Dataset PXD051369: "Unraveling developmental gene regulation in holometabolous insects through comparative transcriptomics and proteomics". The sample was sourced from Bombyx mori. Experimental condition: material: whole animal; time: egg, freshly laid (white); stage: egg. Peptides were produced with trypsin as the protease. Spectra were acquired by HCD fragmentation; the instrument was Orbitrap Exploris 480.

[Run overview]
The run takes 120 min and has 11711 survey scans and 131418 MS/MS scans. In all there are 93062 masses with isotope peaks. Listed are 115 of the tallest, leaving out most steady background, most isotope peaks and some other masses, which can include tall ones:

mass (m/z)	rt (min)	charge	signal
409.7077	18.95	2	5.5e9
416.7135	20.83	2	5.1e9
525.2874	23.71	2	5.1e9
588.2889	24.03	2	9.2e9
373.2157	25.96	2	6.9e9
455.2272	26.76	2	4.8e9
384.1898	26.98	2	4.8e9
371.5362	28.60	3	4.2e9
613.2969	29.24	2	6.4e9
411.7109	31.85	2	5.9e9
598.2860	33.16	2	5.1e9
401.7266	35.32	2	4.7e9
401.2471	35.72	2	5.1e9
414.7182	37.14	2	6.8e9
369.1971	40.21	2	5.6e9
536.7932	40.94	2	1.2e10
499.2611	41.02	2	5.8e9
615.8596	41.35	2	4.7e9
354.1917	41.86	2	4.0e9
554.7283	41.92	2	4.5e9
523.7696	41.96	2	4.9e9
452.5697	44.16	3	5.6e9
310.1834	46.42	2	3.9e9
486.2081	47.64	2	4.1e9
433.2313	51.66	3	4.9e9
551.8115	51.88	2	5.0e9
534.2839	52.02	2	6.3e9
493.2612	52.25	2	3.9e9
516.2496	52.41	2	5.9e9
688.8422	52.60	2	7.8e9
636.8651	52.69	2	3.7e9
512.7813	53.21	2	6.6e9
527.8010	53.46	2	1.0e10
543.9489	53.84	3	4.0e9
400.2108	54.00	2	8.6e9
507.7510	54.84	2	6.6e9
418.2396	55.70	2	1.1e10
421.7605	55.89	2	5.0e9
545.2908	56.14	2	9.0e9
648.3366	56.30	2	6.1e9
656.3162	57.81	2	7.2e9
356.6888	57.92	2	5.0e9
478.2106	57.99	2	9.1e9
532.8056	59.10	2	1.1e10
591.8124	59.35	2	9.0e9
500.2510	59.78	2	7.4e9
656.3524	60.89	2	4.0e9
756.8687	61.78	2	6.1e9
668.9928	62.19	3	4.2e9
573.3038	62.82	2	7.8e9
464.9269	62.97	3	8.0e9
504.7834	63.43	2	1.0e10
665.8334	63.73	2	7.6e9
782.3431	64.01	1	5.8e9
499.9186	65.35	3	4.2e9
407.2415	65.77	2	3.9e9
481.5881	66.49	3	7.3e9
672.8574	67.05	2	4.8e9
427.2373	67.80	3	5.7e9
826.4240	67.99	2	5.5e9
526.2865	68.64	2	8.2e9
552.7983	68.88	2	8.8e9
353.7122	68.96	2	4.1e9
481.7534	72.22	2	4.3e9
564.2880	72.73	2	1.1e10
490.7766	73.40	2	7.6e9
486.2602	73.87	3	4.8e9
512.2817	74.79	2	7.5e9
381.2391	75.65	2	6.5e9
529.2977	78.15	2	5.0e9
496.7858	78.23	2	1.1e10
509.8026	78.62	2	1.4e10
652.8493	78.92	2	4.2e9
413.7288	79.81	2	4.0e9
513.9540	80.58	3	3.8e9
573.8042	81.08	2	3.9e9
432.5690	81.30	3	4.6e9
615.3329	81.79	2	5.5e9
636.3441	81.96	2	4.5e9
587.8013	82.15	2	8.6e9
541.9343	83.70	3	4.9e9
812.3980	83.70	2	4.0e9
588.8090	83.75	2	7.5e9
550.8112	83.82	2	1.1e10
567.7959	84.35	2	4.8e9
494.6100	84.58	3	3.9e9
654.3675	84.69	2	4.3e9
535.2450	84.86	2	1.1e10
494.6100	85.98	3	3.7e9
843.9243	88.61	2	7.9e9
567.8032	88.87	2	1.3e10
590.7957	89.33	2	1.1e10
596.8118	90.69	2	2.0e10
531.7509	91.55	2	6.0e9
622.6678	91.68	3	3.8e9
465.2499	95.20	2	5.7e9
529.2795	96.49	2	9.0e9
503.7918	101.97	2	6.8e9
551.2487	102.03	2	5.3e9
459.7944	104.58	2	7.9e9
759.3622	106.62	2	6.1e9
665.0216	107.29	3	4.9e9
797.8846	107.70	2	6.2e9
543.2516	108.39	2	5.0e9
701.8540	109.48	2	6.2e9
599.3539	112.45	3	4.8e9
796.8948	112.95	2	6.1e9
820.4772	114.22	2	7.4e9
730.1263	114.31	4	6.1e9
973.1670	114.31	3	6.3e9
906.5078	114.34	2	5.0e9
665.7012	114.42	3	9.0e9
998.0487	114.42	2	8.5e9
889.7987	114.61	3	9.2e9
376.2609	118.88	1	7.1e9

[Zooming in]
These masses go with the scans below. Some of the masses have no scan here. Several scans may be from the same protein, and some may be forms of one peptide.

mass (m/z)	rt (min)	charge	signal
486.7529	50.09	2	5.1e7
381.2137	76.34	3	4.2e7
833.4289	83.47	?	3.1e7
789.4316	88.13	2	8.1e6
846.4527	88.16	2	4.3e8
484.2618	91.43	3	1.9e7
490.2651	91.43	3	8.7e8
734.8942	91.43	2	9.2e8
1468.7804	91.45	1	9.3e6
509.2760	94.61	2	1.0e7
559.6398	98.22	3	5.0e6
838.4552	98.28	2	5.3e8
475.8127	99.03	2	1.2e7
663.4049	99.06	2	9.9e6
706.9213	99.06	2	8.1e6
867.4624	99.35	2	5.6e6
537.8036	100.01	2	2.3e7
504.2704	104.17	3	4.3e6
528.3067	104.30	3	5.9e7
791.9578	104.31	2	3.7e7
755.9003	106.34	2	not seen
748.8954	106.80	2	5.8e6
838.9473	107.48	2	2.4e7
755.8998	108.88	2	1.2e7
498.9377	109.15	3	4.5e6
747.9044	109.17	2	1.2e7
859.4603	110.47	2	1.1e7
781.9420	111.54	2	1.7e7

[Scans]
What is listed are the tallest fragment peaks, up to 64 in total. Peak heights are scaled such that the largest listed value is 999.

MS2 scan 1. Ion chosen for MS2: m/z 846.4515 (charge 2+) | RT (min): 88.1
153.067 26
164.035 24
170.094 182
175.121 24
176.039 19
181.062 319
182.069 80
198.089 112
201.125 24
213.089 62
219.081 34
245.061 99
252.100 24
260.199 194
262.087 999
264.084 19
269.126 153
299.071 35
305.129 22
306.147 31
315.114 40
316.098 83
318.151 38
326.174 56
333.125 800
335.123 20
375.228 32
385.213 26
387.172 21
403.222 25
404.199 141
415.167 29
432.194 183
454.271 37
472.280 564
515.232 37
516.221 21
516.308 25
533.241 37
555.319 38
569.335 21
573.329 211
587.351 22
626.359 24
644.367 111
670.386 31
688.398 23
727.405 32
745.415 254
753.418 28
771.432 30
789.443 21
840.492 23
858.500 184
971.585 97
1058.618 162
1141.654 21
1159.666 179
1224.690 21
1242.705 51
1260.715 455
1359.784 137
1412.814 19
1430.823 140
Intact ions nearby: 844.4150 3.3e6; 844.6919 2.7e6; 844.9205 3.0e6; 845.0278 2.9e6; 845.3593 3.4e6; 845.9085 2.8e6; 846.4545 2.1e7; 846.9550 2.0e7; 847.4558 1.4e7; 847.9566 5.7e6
Peak identities:
260.199: y2 +LK
375.228: y3 +D
472.280: y4 +P
573.329: y5 +T
644.367: y6 +A
745.415: y7 +T
858.500: y8 +I
971.585: y9 +L
1058.618: y10 +S
1159.666: y11 +T
1260.715: y12 +T
1359.784: y13 +V
1430.823: y14 +A
262.087: b2 +NM[+15.9949]
333.125: b3 +A
432.194: b4 +V
533.241: b5 +T
454.271: y4-18
555.319: y5-18
626.359: y6-18
727.405: y7-18
840.492: y8-18
1141.654: y11-18
1242.705: y12-18
1412.814: y14-18
198.089: b2-64
245.061: b2-17
269.126: b3-64
315.114: b3-18
316.098: b3-17
415.167: b4-17
515.232: b5-18
516.221: b5-17
305.129: a3
404.199: a4
201.125: VT internal
213.089: PD internal
219.081: M[+15.9949]A internal
318.151: M[+15.9949]AV internal
326.174: PDL internal
403.222: TTSL internal
Best match: NM[+15.9949]AVTTSLITATPDLK (confidence 99%)
Protein: Apolipophorins (A0A8R2AKU9)

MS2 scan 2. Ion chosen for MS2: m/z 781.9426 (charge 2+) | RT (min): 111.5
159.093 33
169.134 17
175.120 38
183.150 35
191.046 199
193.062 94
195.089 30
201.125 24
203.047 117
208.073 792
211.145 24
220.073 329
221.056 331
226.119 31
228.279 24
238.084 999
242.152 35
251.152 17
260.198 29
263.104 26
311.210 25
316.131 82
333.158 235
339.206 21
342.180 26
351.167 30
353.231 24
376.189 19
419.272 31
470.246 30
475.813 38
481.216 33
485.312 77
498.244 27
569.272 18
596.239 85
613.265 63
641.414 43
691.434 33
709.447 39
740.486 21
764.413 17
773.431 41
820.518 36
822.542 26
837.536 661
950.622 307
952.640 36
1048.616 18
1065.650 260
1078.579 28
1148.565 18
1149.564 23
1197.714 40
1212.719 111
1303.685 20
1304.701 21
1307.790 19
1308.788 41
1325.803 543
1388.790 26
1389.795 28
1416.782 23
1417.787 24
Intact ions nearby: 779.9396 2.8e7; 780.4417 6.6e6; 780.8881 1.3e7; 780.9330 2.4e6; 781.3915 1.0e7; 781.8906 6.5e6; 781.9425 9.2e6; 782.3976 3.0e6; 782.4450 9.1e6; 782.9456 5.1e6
Peak identities: nothing assigned
Best match: unknown

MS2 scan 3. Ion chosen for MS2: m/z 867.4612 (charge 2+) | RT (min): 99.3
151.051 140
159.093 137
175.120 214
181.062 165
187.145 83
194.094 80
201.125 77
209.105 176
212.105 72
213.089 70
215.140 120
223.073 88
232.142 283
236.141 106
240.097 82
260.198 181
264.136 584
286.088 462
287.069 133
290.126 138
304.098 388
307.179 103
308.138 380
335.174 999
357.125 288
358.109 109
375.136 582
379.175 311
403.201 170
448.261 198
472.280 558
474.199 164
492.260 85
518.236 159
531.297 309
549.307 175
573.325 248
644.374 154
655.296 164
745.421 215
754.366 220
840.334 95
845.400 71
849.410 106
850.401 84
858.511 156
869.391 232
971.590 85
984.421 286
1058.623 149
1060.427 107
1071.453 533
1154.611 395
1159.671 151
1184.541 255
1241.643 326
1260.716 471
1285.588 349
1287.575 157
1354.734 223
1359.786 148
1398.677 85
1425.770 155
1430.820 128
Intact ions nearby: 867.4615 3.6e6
Against scan 1, the neutral mass is about 42.02 Da heavier. Recurring here: scan 1's y7, y8, y9, y10, y11, y12, y13 and y14. Shifted by that mass: that scan's b2 to 304.098, b3 to 375.136.
Peak identities:
260.198: y2 +LK
472.280: y4 +PD
573.325: y5 +T
644.374: y6 +A
745.421: y7 +T
858.511: y8 +I
971.590: y9 +L
1058.623: y10 +S
1159.671: y11 +T
1260.716: y12 +T
1359.786: y13 +V
1430.820: y14 +A
304.098: b2 +[+42.0106]-NM[+15.9949]
375.136: b3 +A
474.199: b4 +V
240.097: b2-64
286.088: b2-18
287.069: b2-17
357.125: b3-18
358.109: b3-17
Best match: [+42.0106]-NM[+15.9949]AVTTSLITATPDLK (confidence 80%)
Protein: Apolipophorins (A0A8R2AKU9), if the peptide is right

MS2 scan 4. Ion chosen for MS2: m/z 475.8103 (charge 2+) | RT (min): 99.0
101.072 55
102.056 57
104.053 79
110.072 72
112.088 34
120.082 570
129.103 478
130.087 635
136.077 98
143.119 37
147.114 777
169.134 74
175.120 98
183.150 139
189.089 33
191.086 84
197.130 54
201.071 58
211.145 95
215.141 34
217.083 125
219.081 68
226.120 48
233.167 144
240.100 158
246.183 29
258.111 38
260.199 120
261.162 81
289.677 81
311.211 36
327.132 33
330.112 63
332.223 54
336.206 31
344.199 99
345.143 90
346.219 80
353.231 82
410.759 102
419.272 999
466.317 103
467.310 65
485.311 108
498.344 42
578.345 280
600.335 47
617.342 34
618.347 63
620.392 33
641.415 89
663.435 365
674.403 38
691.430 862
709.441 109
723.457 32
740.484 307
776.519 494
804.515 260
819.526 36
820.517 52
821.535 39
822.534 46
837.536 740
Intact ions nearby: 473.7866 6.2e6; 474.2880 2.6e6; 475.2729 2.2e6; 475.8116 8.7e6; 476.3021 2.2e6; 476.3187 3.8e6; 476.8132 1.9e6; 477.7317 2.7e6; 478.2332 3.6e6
Peak identities:
147.114: y1 +K
260.199: y2 +I
485.311: y5 +PGA
641.415: y6 +R
740.484: y7 +V
837.536: y8 +P
419.272: y8(2+)
211.145: b2 +LP
466.317: b4 +VR
620.392: b6 +PG
691.430: b7 +A
346.219: b7(2+)
804.515: b8 +I
129.103: y1-18
130.087: y1-17
723.457: y7-17
820.517: y8-17
410.759: y8-17(2+)
674.403: b7-17
183.150: a2
663.435: a7
776.519: a8
169.134: PV-28 internal
197.130: PV internal
226.120: PGA internal
353.231: PVR internal
578.345: PVRPGA internal
112.088: imm R-17
Best match: LPVRPGAIK (confidence 90%)
Protein: Apolipophorins (A0A8R2AKU9)

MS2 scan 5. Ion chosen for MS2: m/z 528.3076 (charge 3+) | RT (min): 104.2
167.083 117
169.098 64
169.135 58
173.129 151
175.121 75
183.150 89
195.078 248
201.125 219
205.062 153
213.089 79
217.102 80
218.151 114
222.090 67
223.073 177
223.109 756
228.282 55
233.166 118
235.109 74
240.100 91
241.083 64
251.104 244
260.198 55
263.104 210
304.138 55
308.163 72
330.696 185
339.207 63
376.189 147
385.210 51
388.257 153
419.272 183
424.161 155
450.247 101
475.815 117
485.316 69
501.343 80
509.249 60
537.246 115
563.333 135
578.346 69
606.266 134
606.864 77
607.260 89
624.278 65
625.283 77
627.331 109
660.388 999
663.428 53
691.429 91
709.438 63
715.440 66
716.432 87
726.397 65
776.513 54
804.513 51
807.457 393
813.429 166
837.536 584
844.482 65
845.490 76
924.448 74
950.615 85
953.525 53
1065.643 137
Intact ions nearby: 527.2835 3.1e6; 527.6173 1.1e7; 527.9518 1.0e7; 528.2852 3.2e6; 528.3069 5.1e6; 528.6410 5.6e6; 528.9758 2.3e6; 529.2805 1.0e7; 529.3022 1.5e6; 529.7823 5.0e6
Against scan 4, the neutral mass is about 632.29 Da heavier. The peaks in common include that scan's y2, y5, y8 and y8(2+).
Peak identities:
260.198: y2 +IK
388.257: y4 +GA
485.316: y5 +P
837.536: y8 +PVR
419.272: y8(2+)
950.615: y9 +L
475.815: y9(2+)
1065.643: y10 +D
606.864: y11(2+) +F
240.100: b2-18
241.083: b2-17
Best match: [+42.0106]-QSLFDLPVRPGAIK (confidence 85%)
Protein: Apolipophorins (A0A8R2AKU9)

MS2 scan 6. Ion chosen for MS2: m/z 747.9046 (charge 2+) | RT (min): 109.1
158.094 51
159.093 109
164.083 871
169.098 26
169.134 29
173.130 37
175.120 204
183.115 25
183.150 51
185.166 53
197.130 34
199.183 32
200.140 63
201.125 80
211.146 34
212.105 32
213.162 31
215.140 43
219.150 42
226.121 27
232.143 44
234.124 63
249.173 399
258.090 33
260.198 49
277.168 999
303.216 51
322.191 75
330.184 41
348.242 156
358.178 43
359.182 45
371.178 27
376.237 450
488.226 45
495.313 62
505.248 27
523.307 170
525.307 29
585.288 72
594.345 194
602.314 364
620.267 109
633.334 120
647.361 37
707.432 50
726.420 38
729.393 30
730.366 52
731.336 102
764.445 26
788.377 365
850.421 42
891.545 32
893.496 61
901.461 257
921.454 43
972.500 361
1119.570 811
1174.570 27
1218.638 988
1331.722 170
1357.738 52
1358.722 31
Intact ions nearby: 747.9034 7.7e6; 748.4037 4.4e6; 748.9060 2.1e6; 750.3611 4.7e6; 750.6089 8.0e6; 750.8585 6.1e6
Peak identities:
175.120: y1 +R
232.143: y2 +G
602.314: y5 +PC[+57.0215]I
788.377: y7 +GE
901.461: y8 +I
972.500: y9 +A
1119.570: y10 +F
1218.638: y11 +V
1331.722: y12 +L
164.083: b1 +[+26.0157]-H
277.168: b2 +L
376.237: b3 +V
523.307: b4 +F
594.345: b5 +A
707.432: b6 +I
764.445: b7 +G
893.496: b8 +E
158.094: y1-17
585.288: y5-17
249.173: a2
348.242: a3
495.313: a4
185.166: LV-28 internal
213.162: LV internal
371.178: PC[+57.0215]I internal
Best match: [+26.0157]-HLVFAIGEPC[+57.0215]IGR (confidence 85%)
Protein: Apolipophorins (A0A8R2AKU9)

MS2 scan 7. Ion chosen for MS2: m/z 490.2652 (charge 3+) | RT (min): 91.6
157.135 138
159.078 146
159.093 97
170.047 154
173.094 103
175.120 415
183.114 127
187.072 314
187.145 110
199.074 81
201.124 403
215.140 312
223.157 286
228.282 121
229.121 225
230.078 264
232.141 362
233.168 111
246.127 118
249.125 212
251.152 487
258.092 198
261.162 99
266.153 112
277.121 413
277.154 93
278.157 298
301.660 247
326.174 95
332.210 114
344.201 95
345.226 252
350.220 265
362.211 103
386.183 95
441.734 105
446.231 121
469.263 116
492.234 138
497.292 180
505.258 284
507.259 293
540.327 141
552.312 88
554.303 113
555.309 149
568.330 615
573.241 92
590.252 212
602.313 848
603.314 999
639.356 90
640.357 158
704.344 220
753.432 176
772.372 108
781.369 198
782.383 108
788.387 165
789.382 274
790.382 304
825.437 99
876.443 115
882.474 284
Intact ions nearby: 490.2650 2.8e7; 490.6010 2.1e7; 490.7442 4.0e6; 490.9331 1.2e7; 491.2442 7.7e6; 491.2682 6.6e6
Against scan 6, this peptide measures about 26.02 Da lighter. Shared peaks include that scan's y1, y2, y5 and y7. Moved by the same mass: that scan's b2 to 251.152, b3 to 350.220, b4 to 497.292, b5 to 568.330.
Peak identities:
175.120: y1 +R
232.141: y2 +G
345.226: y3 +I
505.258: y4 +C[+57.0215]
602.313: y5 +P
301.660: y5(2+)
788.387: y7 +GE
251.152: b2 +HL
350.220: b3 +V
497.292: b4 +F
568.330: b5 +A
386.183: y7-17(2+)
332.210: b3-18
223.157: a2
Best match: HLVFAIGEPC[+57.0215]IGR (confidence 99%)
Protein: Apolipophorins (A0A8R2AKU9)

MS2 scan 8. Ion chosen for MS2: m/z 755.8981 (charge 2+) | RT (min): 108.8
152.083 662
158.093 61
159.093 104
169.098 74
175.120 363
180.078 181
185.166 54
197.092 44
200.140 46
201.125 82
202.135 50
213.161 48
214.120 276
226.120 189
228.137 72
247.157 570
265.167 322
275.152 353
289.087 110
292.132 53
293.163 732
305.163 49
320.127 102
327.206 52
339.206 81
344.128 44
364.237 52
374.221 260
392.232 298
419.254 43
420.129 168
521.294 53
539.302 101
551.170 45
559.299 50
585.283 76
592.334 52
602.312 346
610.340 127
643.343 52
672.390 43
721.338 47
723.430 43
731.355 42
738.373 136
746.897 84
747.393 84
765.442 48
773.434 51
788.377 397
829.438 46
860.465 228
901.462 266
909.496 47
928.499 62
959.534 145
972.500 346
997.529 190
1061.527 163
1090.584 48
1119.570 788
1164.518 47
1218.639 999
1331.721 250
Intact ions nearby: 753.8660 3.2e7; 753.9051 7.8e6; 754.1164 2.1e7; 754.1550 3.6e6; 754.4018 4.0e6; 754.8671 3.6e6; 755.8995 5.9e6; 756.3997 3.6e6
Against scan 7, the neutral mass is about 42.01 Da heavier. Recurring here: that scan's y1, y5 and y7. Moved by the same mass: scan 7's b2 to 293.163, b3 to 392.232, b4 to 539.302, b5 to 610.340.
Peak identities:
175.120: y1 +R
602.312: y5
731.355: y6 +E
788.377: y7 +G
901.462: y8 +I
972.500: y9 +A
1119.570: y10 +F
1218.639: y11 +V
1331.721: y12 +L
180.078: b1 +[+42.0106]-H
293.163: b2 +L
392.232: b3 +V
539.302: b4 +F
610.340: b5 +A
723.430: b6 +I
909.496: b8 +GE
158.093: y1-17
585.283: y5-17
275.152: b2-18
374.221: b3-18
521.294: b4-18
592.334: b5-18
152.083: a1
265.167: a2
364.237: a3
746.897: precursor-18(2+)
747.393: precursor-17(2+)
185.166: LV-28 internal
213.161: LV internal
Best match: [+42.0106]-HLVFAIGEPC[+57.0215]IGR (confidence 85%)
Protein: Apolipophorins (A0A8R2AKU9)

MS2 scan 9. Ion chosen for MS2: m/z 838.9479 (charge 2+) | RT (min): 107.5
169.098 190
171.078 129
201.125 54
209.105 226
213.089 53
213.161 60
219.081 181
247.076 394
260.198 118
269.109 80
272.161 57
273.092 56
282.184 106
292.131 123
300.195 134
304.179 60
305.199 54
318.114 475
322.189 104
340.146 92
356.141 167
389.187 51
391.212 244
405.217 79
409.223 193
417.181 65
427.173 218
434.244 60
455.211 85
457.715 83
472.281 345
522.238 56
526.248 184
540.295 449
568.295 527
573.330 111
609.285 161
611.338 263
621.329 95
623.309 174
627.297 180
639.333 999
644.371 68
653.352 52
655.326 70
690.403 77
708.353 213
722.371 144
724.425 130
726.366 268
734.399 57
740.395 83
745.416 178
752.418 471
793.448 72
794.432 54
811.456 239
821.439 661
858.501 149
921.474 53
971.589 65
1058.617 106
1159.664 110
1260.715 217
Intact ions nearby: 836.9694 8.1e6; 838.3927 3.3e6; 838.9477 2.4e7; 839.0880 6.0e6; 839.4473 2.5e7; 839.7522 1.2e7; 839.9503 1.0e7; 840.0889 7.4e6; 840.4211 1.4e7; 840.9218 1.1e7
Against scan 1, this peptide measures about 15.01 Da lighter. Shared peaks include that scan's y5, y6, y7, y8, y9, y10, y11 and y12. Shifted by that mass: scan 1's b2 to 247.076, b3 to 318.114, b4 to 417.181.
Peak identities:
260.198: y2 +LK
472.281: y4 +PD
573.330: y5 +T
644.371: y6 +A
745.416: y7 +T
858.501: y8 +I
971.589: y9 +L
1058.617: y10 +S
1159.664: y11 +T
1260.715: y12 +T
247.076: b2 +N[+0.9840]M
318.114: b3 +A
417.181: b4 +V
219.081: a2
389.187: a4
272.161: AVT internal
Best match: N[+0.9840]MAVTTSLITATPDLK (confidence 99%)
Protein: Apolipophorins (A0A8R2AKU9)

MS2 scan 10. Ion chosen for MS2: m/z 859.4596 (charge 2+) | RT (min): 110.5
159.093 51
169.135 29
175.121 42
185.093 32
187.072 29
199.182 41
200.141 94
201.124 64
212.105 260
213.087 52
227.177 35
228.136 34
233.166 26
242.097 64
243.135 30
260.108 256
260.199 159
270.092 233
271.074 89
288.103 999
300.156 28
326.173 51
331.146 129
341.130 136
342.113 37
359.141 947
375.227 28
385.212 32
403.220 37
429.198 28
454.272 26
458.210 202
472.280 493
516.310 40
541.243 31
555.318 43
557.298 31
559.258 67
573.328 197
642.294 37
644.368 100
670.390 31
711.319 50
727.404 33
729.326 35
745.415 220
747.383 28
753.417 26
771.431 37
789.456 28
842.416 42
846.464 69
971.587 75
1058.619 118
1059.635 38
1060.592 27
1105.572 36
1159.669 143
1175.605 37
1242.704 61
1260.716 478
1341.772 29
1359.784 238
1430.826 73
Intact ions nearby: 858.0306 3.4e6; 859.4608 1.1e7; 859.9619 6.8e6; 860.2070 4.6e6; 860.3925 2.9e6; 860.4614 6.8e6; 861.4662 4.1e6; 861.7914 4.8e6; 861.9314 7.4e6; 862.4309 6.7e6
Relative to scan 1, this peptide measures about 26.02 Da heavier. The peaks in common include that scan's y6, y7, y9, y10, y11, y12, y13 and y14. Shifted by that mass: that scan's b2 to 288.103, b3 to 359.141, b4 to 458.210, b5 to 559.258.
Peak identities:
260.199: y2 +LK
375.227: y3 +D
472.280: y4 +P
573.328: y5 +T
644.368: y6 +A
745.415: y7 +T
971.587: y9 +LI
1058.619: y10 +S
1159.669: y11 +T
1260.716: y12 +T
1359.784: y13 +V
1430.826: y14 +A
288.103: b2 +[+42.0106]-NM
359.141: b3 +A
458.210: b4 +V
559.258: b5 +T
454.272: y4-18
555.318: y5-18
727.404: y7-18
1242.704: y12-18
1341.772: y13-18
270.092: b2-18
271.074: b2-17
341.130: b3-18
342.113: b3-17
541.243: b5-18
642.294: b6-18
729.326: b7-18
842.416: b8-18
260.108: a2
331.146: a3
185.093: PD-28 internal
199.182: LI-28 internal
201.124: VT internal
213.087: PD internal
227.177: LI internal
326.173: PDL internal
403.220: TTSL internal
Best match: [+42.0106]-NMAVTTSLITATPDLK (confidence 75%)
Protein: Apolipophorins (A0A8R2AKU9), if the peptide is right

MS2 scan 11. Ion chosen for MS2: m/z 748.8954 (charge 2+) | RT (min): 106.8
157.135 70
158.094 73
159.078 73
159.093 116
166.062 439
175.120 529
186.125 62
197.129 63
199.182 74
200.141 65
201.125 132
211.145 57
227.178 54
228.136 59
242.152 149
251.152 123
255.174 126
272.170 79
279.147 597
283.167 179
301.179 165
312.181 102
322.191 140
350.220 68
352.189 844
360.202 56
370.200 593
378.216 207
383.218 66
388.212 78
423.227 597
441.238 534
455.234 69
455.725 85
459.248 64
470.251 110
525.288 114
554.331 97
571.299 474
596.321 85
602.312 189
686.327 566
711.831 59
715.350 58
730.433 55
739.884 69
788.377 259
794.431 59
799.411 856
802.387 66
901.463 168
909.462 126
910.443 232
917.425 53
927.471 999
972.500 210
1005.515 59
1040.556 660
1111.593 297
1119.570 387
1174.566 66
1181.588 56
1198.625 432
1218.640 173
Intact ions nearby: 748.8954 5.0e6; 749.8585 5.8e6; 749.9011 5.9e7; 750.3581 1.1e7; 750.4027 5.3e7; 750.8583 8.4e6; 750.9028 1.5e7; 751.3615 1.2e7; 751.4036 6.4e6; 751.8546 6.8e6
Compared with scan 7, this peptide measures about 28.00 Da heavier. Shared peaks include scan 7's y1, y5 and y7. Moved by the same mass: scan 7's b2 to 279.147, b3 to 378.216, b4 to 525.288, b5 to 596.321.
Peak identities:
175.120: y1 +R
602.312: y5
788.377: y7 +GE
901.463: y8 +I
972.500: y9 +A
1119.570: y10 +F
1218.640: y11 +V
166.062: b1 +[+27.9949]-H
279.147: b2 +L
378.216: b3 +V
525.288: b4 +F
596.321: b5 +A
158.094: y1-17
360.202: b3-18
251.152: a2
350.220: a3
739.884: precursor-18(2+)
242.152: AIG internal
Best match: [+27.9949]-HLVFAIGEPC[+57.0215]IGR (confidence 70%)
Protein: Apolipophorins (A0A8R2AKU9), if the peptide is right

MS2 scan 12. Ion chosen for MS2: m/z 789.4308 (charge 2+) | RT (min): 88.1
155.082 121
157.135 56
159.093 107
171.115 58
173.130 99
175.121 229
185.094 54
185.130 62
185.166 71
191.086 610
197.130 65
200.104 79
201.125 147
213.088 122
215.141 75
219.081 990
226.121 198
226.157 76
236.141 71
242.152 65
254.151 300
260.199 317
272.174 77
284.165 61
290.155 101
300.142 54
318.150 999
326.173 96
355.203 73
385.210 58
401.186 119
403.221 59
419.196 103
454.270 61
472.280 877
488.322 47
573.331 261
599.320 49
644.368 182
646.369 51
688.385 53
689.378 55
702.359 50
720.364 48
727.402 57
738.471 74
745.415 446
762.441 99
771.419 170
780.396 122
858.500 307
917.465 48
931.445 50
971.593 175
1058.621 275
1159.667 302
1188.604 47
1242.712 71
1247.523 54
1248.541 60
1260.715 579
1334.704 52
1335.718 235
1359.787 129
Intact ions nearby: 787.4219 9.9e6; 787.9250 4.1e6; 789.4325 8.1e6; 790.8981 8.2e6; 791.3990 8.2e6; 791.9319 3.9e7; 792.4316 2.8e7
Compared with scan 1, the neutral mass is about 114.04 Da lighter. The two peak together, so the shorter may have broken off the longer in the ion source. The peaks in common include that scan's y6, y7, y8, y9, y10, y11, y12 and y13. Moved by the same mass: scan 1's b3 to 219.081 (b2 here), b4 to 318.150 (b3 here), b5 to 419.196 (b4 here).
Peak identities:
260.199: y2 +LK
472.280: y4 +PD
573.331: y5 +T
644.368: y6 +A
745.415: y7 +T
858.500: y8 +I
971.593: y9 +L
1058.621: y10 +S
1159.667: y11 +T
1260.715: y12 +T
1359.787: y13 +V
219.081: b2 +M[+15.9949]A
318.150: b3 +V
419.196: b4 +T
720.364: b7 +TSL
454.270: y4-18
727.402: y7-18
1242.712: y12-18
155.082: b2-64
254.151: b3-64
300.142: b3-18
355.203: b4-64
401.186: b4-18
702.359: b7-18
191.086: a2
290.155: a3
171.115: AV internal
173.130: VT-28 internal
185.094: PD-28 internal
197.130: IT-18 internal
201.125: VT internal
213.088: PD internal
215.141: IT internal
326.173: PDL internal
403.221: TTSL internal
Best match: M[+15.9949]AVTTSLITATPDLK (confidence 99%)
Protein: Apolipophorins (A0A8R2AKU9)

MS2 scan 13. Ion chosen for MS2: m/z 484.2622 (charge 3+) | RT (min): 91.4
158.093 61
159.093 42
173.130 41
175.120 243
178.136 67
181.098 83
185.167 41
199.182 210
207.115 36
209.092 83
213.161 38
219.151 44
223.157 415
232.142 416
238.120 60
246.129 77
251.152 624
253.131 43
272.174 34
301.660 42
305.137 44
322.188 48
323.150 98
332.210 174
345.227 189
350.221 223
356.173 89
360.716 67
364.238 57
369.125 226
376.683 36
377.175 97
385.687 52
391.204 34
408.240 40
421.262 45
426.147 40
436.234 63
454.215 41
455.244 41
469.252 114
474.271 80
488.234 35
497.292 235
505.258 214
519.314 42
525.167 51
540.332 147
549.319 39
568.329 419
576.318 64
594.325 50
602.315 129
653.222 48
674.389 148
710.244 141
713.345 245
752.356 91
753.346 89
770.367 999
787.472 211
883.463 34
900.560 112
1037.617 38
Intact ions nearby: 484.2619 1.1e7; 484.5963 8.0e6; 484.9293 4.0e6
Relative to scan 7, this peptide measures about 18.01 Da lighter. Recurring here: that scan's b4, b5, y1, y2, y3, y4, y5 and y5(2+). Shifted by that mass: that scan's y7 to 770.367.
Peak identities:
175.120: y1 +R
232.142: y2 +G
345.227: y3 +I
505.258: y4 +C[+57.0215]
253.131: y4(2+)
602.315: y5 +P
301.660: y5(2+)
713.345: y6 +E[-18.0106]
770.367: y7 +G
385.687: y7(2+)
251.152: b2 +HL
350.221: b3 +V
497.292: b4 +F
568.329: b5 +A
158.093: y1-17
488.234: y4-17
752.356: y7-18
753.346: y7-17
376.683: y7-18(2+)
377.175: y7-17(2+)
332.210: b3-18
360.716: b7-18(2+)
223.157: a2
540.332: a5
181.098: E[-18.0106]P-28 internal
185.167: LV-28 internal
209.092: E[-18.0106]P internal
213.161: LV internal
369.125: E[-18.0106]PC[+57.0215] internal
426.147: GE[-18.0106]PC[+57.0215] internal
Best match: HLVFAIGE[-18.0106]PC[+57.0215]IGR (confidence 85%)
Protein: Apolipophorins (A0A8R2AKU9)

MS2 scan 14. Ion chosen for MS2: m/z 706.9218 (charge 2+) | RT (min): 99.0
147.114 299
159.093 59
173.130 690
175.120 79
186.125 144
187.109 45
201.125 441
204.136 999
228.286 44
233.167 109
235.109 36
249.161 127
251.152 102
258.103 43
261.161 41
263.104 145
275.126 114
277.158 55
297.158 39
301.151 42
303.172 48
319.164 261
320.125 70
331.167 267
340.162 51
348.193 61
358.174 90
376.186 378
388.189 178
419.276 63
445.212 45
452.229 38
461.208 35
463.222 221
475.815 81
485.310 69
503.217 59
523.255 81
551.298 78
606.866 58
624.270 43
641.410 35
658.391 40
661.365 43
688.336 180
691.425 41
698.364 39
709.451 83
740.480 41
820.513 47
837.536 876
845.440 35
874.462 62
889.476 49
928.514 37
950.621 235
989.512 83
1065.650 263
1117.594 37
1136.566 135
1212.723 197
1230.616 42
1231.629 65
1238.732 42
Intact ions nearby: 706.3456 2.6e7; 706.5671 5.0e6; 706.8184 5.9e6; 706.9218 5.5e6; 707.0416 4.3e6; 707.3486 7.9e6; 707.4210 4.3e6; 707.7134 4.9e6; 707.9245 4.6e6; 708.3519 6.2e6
Relative to scan 4, this peptide measures about 462.22 Da heavier. The two peak together, so the shorter may have broken off the longer in the ion source. Recurring here: scan 4's y1, y5, y6, y7, y8 and y8(2+).
Peak identities:
147.114: y1 +K
485.310: y5
641.410: y6 +R
740.480: y7 +V
837.536: y8 +P
419.276: y8(2+)
950.621: y9 +L
475.815: y9(2+)
1065.650: y10 +D
1212.723: y11 +F
606.866: y11(2+)
201.125: b2 +SL
348.193: b3 +F
463.222: b4 +D
928.514: b8
820.513: y8-17
445.212: b4-18
173.130: a2
233.167: LF-28 internal
235.109: FD-28 internal
261.161: LF internal
263.104: FD internal
376.186: LFD internal
Best match: SLFDLPVRPGAIK (confidence 99%)
Protein: Apolipophorins (A0A8R2AKU9)

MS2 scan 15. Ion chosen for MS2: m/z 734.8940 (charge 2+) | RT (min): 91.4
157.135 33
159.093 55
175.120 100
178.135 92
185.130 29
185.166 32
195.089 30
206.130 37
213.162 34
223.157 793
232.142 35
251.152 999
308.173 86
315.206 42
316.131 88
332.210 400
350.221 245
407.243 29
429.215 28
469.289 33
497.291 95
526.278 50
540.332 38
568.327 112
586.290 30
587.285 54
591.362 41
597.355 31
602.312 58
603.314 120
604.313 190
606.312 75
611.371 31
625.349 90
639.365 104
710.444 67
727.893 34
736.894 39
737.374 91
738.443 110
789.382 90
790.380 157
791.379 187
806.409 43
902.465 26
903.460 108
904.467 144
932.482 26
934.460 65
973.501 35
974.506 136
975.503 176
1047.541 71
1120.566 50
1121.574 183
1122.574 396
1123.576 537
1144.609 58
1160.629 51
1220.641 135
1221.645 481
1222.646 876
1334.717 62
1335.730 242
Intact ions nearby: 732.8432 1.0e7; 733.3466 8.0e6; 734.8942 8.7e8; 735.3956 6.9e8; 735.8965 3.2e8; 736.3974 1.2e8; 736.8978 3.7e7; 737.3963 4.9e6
Same neutral mass as scan 7, in a different charge state and at about the same time. The peaks in common include scan 7's b2, b3, b4, b5, y1, y2 and y5.
Peak identities:
175.120: y1 +R
232.142: y2 +G
602.312: y5 +PC[+57.0215]I
251.152: b2 +HL
350.221: b3 +V
497.291: b4 +F
568.327: b5 +A
332.210: b3-18
223.157: a2
540.332: a5
Best match: HLVFAIGEPC[+57.0215]IGR (confidence 98%)
Protein: Apolipophorins (A0A8R2AKU9)

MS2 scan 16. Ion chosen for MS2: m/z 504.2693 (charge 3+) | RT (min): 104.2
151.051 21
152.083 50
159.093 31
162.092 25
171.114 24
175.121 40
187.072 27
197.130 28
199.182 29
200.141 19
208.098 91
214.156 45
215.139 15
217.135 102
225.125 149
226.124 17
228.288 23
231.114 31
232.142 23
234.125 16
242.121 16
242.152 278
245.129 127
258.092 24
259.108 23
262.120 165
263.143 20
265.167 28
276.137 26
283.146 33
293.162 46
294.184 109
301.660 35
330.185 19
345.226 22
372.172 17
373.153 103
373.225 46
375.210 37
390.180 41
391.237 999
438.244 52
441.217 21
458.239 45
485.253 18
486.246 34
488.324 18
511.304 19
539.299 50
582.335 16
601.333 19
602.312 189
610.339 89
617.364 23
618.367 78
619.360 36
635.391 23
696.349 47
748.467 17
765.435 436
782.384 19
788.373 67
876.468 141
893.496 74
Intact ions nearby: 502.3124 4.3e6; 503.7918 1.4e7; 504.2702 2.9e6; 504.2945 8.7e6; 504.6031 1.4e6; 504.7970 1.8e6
Peak identities:
175.121: y1 +R
232.142: y2 +G
345.226: y3 +I
602.312: y5 +PC[+57.0215]
301.660: y5(2+)
788.373: y7 +GE
293.162: b2 +[+42.0106]-HL
539.299: b4 +VF
610.339: b5 +A
152.083: a1
265.167: a2
511.304: a4
Best match: [+42.0106]-HLVFAIGEPC[+57.0215]IGR (confidence 40%)
Protein: Apolipophorins (A0A8R2AKU9), if the peptide is right

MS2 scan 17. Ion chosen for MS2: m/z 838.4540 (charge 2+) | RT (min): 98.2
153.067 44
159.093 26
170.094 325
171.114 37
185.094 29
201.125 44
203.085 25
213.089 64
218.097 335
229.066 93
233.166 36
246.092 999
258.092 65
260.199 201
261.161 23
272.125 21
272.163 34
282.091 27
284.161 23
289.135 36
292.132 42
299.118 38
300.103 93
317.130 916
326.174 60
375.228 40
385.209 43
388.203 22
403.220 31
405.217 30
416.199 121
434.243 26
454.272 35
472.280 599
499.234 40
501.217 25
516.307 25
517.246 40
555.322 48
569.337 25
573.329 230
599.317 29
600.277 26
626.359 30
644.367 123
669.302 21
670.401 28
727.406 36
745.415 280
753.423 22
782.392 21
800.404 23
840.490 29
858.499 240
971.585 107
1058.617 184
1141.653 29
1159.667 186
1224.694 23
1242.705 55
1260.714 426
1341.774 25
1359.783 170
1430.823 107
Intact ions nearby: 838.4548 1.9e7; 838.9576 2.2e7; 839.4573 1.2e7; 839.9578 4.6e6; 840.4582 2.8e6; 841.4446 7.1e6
Compared with scan 9, the neutral mass is about 0.99 Da lighter. The peaks in common include that scan's y5, y6, y7, y8, y9, y10, y11 and y12. Moved by the same mass: scan 9's b2 to 246.092, b3 to 317.130, b4 to 416.199.
Peak identities:
260.199: y2 +LK
375.228: y3 +D
472.280: y4 +P
573.329: y5 +T
644.367: y6 +A
745.415: y7 +T
858.499: y8 +I
971.585: y9 +L
1058.617: y10 +S
1159.667: y11 +T
1260.714: y12 +T
1359.783: y13 +V
1430.823: y14 +A
246.092: b2 +NM
317.130: b3 +A
416.199: b4 +V
517.246: b5 +T
454.272: y4-18
555.322: y5-18
626.359: y6-18
727.406: y7-18
840.490: y8-18
1141.653: y11-18
1242.705: y12-18
1341.774: y13-18
229.066: b2-17
299.118: b3-18
300.103: b3-17
499.234: b5-18
800.404: b8-18
218.097: a2
289.135: a3
388.203: a4
171.114: AV internal
185.094: PD-28 internal
201.125: VT internal
203.085: MA internal
213.089: PD internal
272.163: AVT internal
326.174: PDL internal
403.220: TTSL internal
Best match: NMAVTTSLITATPDLK (confidence 99%)
Protein: Apolipophorins (A0A8R2AKU9)

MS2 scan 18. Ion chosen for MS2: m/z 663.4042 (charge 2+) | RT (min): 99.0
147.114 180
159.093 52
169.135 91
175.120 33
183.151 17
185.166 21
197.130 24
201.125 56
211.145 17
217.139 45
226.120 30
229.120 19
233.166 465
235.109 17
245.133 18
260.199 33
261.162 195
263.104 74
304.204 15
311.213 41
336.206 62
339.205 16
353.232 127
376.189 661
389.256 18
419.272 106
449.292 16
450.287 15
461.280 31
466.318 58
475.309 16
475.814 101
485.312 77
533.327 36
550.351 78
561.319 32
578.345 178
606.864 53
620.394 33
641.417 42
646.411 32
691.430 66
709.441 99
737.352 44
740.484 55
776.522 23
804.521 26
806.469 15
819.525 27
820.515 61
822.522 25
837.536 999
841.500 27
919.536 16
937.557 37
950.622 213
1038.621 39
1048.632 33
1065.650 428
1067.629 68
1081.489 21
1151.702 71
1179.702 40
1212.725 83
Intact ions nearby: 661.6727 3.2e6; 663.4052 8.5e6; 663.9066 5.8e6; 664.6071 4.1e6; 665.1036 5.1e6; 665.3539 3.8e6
Against scan 14, the neutral mass is about 87.04 Da lighter. The two peak together, so the shorter may have broken off the longer in the ion source. The peaks in common include scan 14's y7, y8, y8(2+), y9, y9(2+), y10, y11 and y11(2+). Shifted by that mass: that scan's b3 to 261.162 (b2 here), b4 to 376.189 (b3 here).
Peak identities:
147.114: y1 +K
260.199: y2 +I
485.312: y5 +PGA
641.417: y6 +R
740.484: y7 +V
837.536: y8 +P
419.272: y8(2+)
950.622: y9 +L
475.814: y9(2+)
1065.650: y10 +D
533.327: y10(2+)
1212.725: y11 +F
606.864: y11(2+)
261.162: b2 +LF
376.189: b3 +D
841.500: b7
1179.702: b11
820.515: y8-17
1048.632: y10-17
233.166: a2
1151.702: a11
169.135: PV-28 internal
183.151: LP-28 internal
197.130: PV internal
201.125: DL-28 internal
211.145: LP internal
226.120: PGA internal
229.120: DL internal
235.109: FD-28 internal
263.104: FD internal
339.205: PGAI internal
353.232: PVR internal
450.287: PVRP internal
466.318: LPVR internal
578.345: PVRPGA internal
Best match: LFDLPVRPGAIK (confidence 99%)
Protein: Apolipophorins (A0A8R2AKU9)

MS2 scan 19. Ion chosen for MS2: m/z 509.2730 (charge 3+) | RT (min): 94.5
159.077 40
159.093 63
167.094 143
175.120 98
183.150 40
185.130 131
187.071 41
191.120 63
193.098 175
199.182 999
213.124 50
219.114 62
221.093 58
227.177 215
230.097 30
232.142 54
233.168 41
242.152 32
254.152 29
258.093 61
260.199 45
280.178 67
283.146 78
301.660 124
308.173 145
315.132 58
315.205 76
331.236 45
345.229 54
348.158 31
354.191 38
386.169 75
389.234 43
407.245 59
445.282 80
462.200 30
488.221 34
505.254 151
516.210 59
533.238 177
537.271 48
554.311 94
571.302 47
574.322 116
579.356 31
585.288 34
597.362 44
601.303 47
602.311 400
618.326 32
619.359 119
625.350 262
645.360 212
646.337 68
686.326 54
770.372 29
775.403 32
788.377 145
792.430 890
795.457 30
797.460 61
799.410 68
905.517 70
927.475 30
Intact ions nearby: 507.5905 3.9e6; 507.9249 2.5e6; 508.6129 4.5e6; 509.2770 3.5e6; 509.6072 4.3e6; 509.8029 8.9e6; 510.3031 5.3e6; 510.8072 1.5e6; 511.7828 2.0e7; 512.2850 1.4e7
Peak identities:
175.120: y1 +R
232.142: y2 +G
345.229: y3 +I
505.254: y4 +C[+57.0215]
602.311: y5 +P
301.660: y5(2+)
788.377: y7 +GE
308.173: b2 +H[+57.0215]L
407.245: b3 +V
554.311: b4 +F
625.350: b5 +A
795.457: b7 +IG
585.288: y5-17
770.372: y7-18
601.303: y11-17(2+)
389.234: b3-18
167.094: a1
280.178: a2
242.152: AIG internal
Best match: H[+57.0215]LVFAIGEPC[+57.0215]IGR (confidence 50%); [+57.0215]-HLVFAIGEPC[+57.0215]IGR (confidence 25%)
Localization is not certain.
Protein: Apolipophorins (A0A8R2AKU9), if the peptide is right

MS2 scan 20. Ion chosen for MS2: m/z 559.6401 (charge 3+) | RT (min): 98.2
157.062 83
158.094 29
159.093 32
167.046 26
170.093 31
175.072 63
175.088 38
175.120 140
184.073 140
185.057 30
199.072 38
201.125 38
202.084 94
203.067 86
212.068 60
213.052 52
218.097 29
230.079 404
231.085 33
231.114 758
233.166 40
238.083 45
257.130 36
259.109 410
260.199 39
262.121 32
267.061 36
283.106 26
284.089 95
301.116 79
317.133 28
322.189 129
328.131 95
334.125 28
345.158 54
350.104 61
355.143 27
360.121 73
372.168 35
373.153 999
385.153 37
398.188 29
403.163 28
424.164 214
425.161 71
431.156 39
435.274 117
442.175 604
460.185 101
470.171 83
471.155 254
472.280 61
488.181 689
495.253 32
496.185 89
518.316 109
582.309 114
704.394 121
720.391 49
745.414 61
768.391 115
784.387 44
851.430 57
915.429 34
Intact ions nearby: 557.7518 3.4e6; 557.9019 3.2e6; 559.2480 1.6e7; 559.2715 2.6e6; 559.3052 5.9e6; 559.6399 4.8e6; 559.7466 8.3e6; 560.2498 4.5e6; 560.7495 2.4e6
Peak identities: nothing assigned
Best match: unknown

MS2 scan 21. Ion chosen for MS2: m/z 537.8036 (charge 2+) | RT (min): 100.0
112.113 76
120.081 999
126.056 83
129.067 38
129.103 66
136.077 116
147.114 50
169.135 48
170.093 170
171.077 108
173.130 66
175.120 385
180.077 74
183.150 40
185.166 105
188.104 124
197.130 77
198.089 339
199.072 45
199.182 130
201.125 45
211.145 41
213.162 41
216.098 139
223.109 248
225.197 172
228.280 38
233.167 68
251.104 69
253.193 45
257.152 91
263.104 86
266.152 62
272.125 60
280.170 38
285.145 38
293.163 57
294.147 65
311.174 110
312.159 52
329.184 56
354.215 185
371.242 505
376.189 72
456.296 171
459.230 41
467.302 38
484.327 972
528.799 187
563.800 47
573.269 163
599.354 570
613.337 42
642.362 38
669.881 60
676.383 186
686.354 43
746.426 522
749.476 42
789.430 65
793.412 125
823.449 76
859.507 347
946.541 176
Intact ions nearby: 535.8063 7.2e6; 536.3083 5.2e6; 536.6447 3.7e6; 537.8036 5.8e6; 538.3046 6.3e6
Peak identities:
175.120: y1 +R
371.242: y3 +PV
484.327: y4 +L
599.354: y5 +D
746.426: y6 +F
859.507: y7 +L
946.541: y8 +S
216.098: b2 +QS
329.184: b3 +L
354.215: y3-17
467.302: y4-17
198.089: b2-18
199.072: b2-17
311.174: b3-18
312.159: b3-17
459.230: b4-17
573.269: b5-18
686.354: b6-18
188.104: a2
528.799: precursor-18(2+)
169.135: PV-28 internal
173.130: SL-28 internal
183.150: LP-28 internal
197.130: PV internal
201.125: SL internal
211.145: LP internal
263.104: FD internal
376.189: LFD internal
120.081: imm F
Best match: QSLFDLPVR (confidence 99%)
Protein: Apolipophorins (A0A8R2AKU9)

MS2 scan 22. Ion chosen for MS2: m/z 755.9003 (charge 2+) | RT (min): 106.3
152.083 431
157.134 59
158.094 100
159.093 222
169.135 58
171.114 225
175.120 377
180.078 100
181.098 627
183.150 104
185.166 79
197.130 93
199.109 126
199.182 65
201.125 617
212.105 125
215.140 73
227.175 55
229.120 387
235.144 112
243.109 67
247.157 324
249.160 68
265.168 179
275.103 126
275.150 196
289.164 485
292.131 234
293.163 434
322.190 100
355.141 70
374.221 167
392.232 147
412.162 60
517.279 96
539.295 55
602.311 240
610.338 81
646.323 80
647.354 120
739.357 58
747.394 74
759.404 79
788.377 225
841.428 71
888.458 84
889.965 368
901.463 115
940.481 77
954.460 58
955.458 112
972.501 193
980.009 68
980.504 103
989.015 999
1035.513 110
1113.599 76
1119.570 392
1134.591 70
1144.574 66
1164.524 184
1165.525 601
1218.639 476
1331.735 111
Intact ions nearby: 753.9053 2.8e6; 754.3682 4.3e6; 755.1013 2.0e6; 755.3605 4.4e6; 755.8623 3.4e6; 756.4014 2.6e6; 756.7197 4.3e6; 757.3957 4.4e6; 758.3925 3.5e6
The same precursor as scan 8, but 2 min earlier. The peaks in common include that scan's y1, y5, y7, y8, y9, y10, y11 and y12.
Peak identities:
175.120: y1 +R
602.311: y5
788.377: y7 +GE
901.463: y8 +I
972.501: y9 +A
1119.570: y10 +F
1218.639: y11 +V
1331.735: y12 +L
180.078: b1 +[+42.0106]-H
293.163: b2 +L
392.232: b3 +V
610.338: b5 +FA
158.094: y1-17
275.150: b2-18
374.221: b3-18
152.083: a1
265.168: a2
747.394: precursor-17(2+)
Best match: [+42.0106]-HLVFAIGEPC[+57.0215]IGR (confidence 60%)
Protein: Apolipophorins (A0A8R2AKU9), if the peptide is right

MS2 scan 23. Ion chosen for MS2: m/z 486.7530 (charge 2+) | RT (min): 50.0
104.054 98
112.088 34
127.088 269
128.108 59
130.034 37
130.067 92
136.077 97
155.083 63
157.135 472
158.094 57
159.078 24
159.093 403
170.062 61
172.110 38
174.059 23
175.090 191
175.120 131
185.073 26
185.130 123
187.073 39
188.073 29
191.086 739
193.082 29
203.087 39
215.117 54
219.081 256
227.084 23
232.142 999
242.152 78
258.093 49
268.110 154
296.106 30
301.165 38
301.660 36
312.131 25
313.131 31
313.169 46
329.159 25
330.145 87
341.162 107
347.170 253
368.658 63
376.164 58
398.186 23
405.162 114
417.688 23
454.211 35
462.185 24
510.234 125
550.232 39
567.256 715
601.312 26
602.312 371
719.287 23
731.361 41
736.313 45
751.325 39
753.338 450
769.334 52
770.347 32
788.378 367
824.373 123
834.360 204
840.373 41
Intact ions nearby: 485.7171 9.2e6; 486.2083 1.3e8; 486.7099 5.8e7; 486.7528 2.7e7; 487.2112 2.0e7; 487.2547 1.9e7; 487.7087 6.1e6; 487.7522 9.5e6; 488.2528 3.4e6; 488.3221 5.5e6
Compared with scan 15, this peptide measures about 496.28 Da lighter. The peaks in common include scan 15's y1, y2 and y5.
Peak identities:
175.120: y1 +R
232.142: y2 +G
602.312: y5 +PC[+57.0215]I
301.660: y5(2+)
731.361: y6 +E
788.378: y7 +G
185.130: b2 +AI
242.152: b3 +G
158.094: y1-17
215.117: y2-17
157.135: a2
112.088: imm R-17
Best match: AIGEPC[+57.0215]IGR (confidence 98%)
Protein: Apolipophorins (A0A8R2AKU9)

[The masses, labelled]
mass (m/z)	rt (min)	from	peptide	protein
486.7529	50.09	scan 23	AIGEPC[+57.0215]IGR	Apolipophorins (A0A8R2AKU9)
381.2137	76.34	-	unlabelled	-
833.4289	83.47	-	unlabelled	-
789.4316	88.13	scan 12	M[+15.9949]AVTTSLITATPDLK	Apolipophorins (A0A8R2AKU9)
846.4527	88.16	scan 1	NM[+15.9949]AVTTSLITATPDLK	Apolipophorins (A0A8R2AKU9)
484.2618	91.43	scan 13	HLVFAIGE[-18.0106]PC[+57.0215]IGR	Apolipophorins (A0A8R2AKU9)
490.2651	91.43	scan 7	HLVFAIGEPC[+57.0215]IGR	Apolipophorins (A0A8R2AKU9)
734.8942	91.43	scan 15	HLVFAIGEPC[+57.0215]IGR	Apolipophorins (A0A8R2AKU9)
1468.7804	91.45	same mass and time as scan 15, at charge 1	HLVFAIGEPC[+57.0215]IGR	Apolipophorins (A0A8R2AKU9)
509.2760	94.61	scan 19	H[+57.0215]LVFAIGEPC[+57.0215]IGR (only a guess)	Apolipophorins (A0A8R2AKU9), if the peptide is right
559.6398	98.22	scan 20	unlabelled	-
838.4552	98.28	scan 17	NMAVTTSLITATPDLK	Apolipophorins (A0A8R2AKU9)
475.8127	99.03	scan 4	LPVRPGAIK	Apolipophorins (A0A8R2AKU9)
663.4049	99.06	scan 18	LFDLPVRPGAIK	Apolipophorins (A0A8R2AKU9)
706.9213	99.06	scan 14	SLFDLPVRPGAIK	Apolipophorins (A0A8R2AKU9)
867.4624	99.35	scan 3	[+42.0106]-NM[+15.9949]AVTTSLITATPDLK (uncertain)	Apolipophorins (A0A8R2AKU9), if the peptide is right
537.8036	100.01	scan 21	QSLFDLPVR	Apolipophorins (A0A8R2AKU9)
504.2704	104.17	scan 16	[+42.0106]-HLVFAIGEPC[+57.0215]IGR (only a guess)	Apolipophorins (A0A8R2AKU9), if the peptide is right
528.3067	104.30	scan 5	[+42.0106]-QSLFDLPVRPGAIK	Apolipophorins (A0A8R2AKU9)
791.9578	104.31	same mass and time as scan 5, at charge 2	[+42.0106]-QSLFDLPVRPGAIK	Apolipophorins (A0A8R2AKU9)
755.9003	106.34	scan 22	[+42.0106]-HLVFAIGEPC[+57.0215]IGR (uncertain)	Apolipophorins (A0A8R2AKU9), if the peptide is right
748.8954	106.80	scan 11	[+27.9949]-HLVFAIGEPC[+57.0215]IGR (uncertain)	Apolipophorins (A0A8R2AKU9), if the peptide is right
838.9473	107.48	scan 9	N[+0.9840]MAVTTSLITATPDLK	Apolipophorins (A0A8R2AKU9)
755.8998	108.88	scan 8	[+42.0106]-HLVFAIGEPC[+57.0215]IGR	Apolipophorins (A0A8R2AKU9)
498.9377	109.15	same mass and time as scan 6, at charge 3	[+26.0157]-HLVFAIGEPC[+57.0215]IGR	Apolipophorins (A0A8R2AKU9)
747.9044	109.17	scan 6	[+26.0157]-HLVFAIGEPC[+57.0215]IGR	Apolipophorins (A0A8R2AKU9)
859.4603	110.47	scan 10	[+42.0106]-NMAVTTSLITATPDLK (uncertain)	Apolipophorins (A0A8R2AKU9), if the peptide is right
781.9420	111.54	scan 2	unlabelled	-

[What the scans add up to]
- Scans 1, 4, 5, 6, 7, 8, 9, 12, 13, 14, 15, 17, 18, 21 and 23: 9 peptides of Apolipophorins (A0A8R2AKU9). These scans cover residues 3135-3161 and 3179-3194 of its 3314 residues. Scans 3, 10, 11, 16, 19 and 22 may belong here too.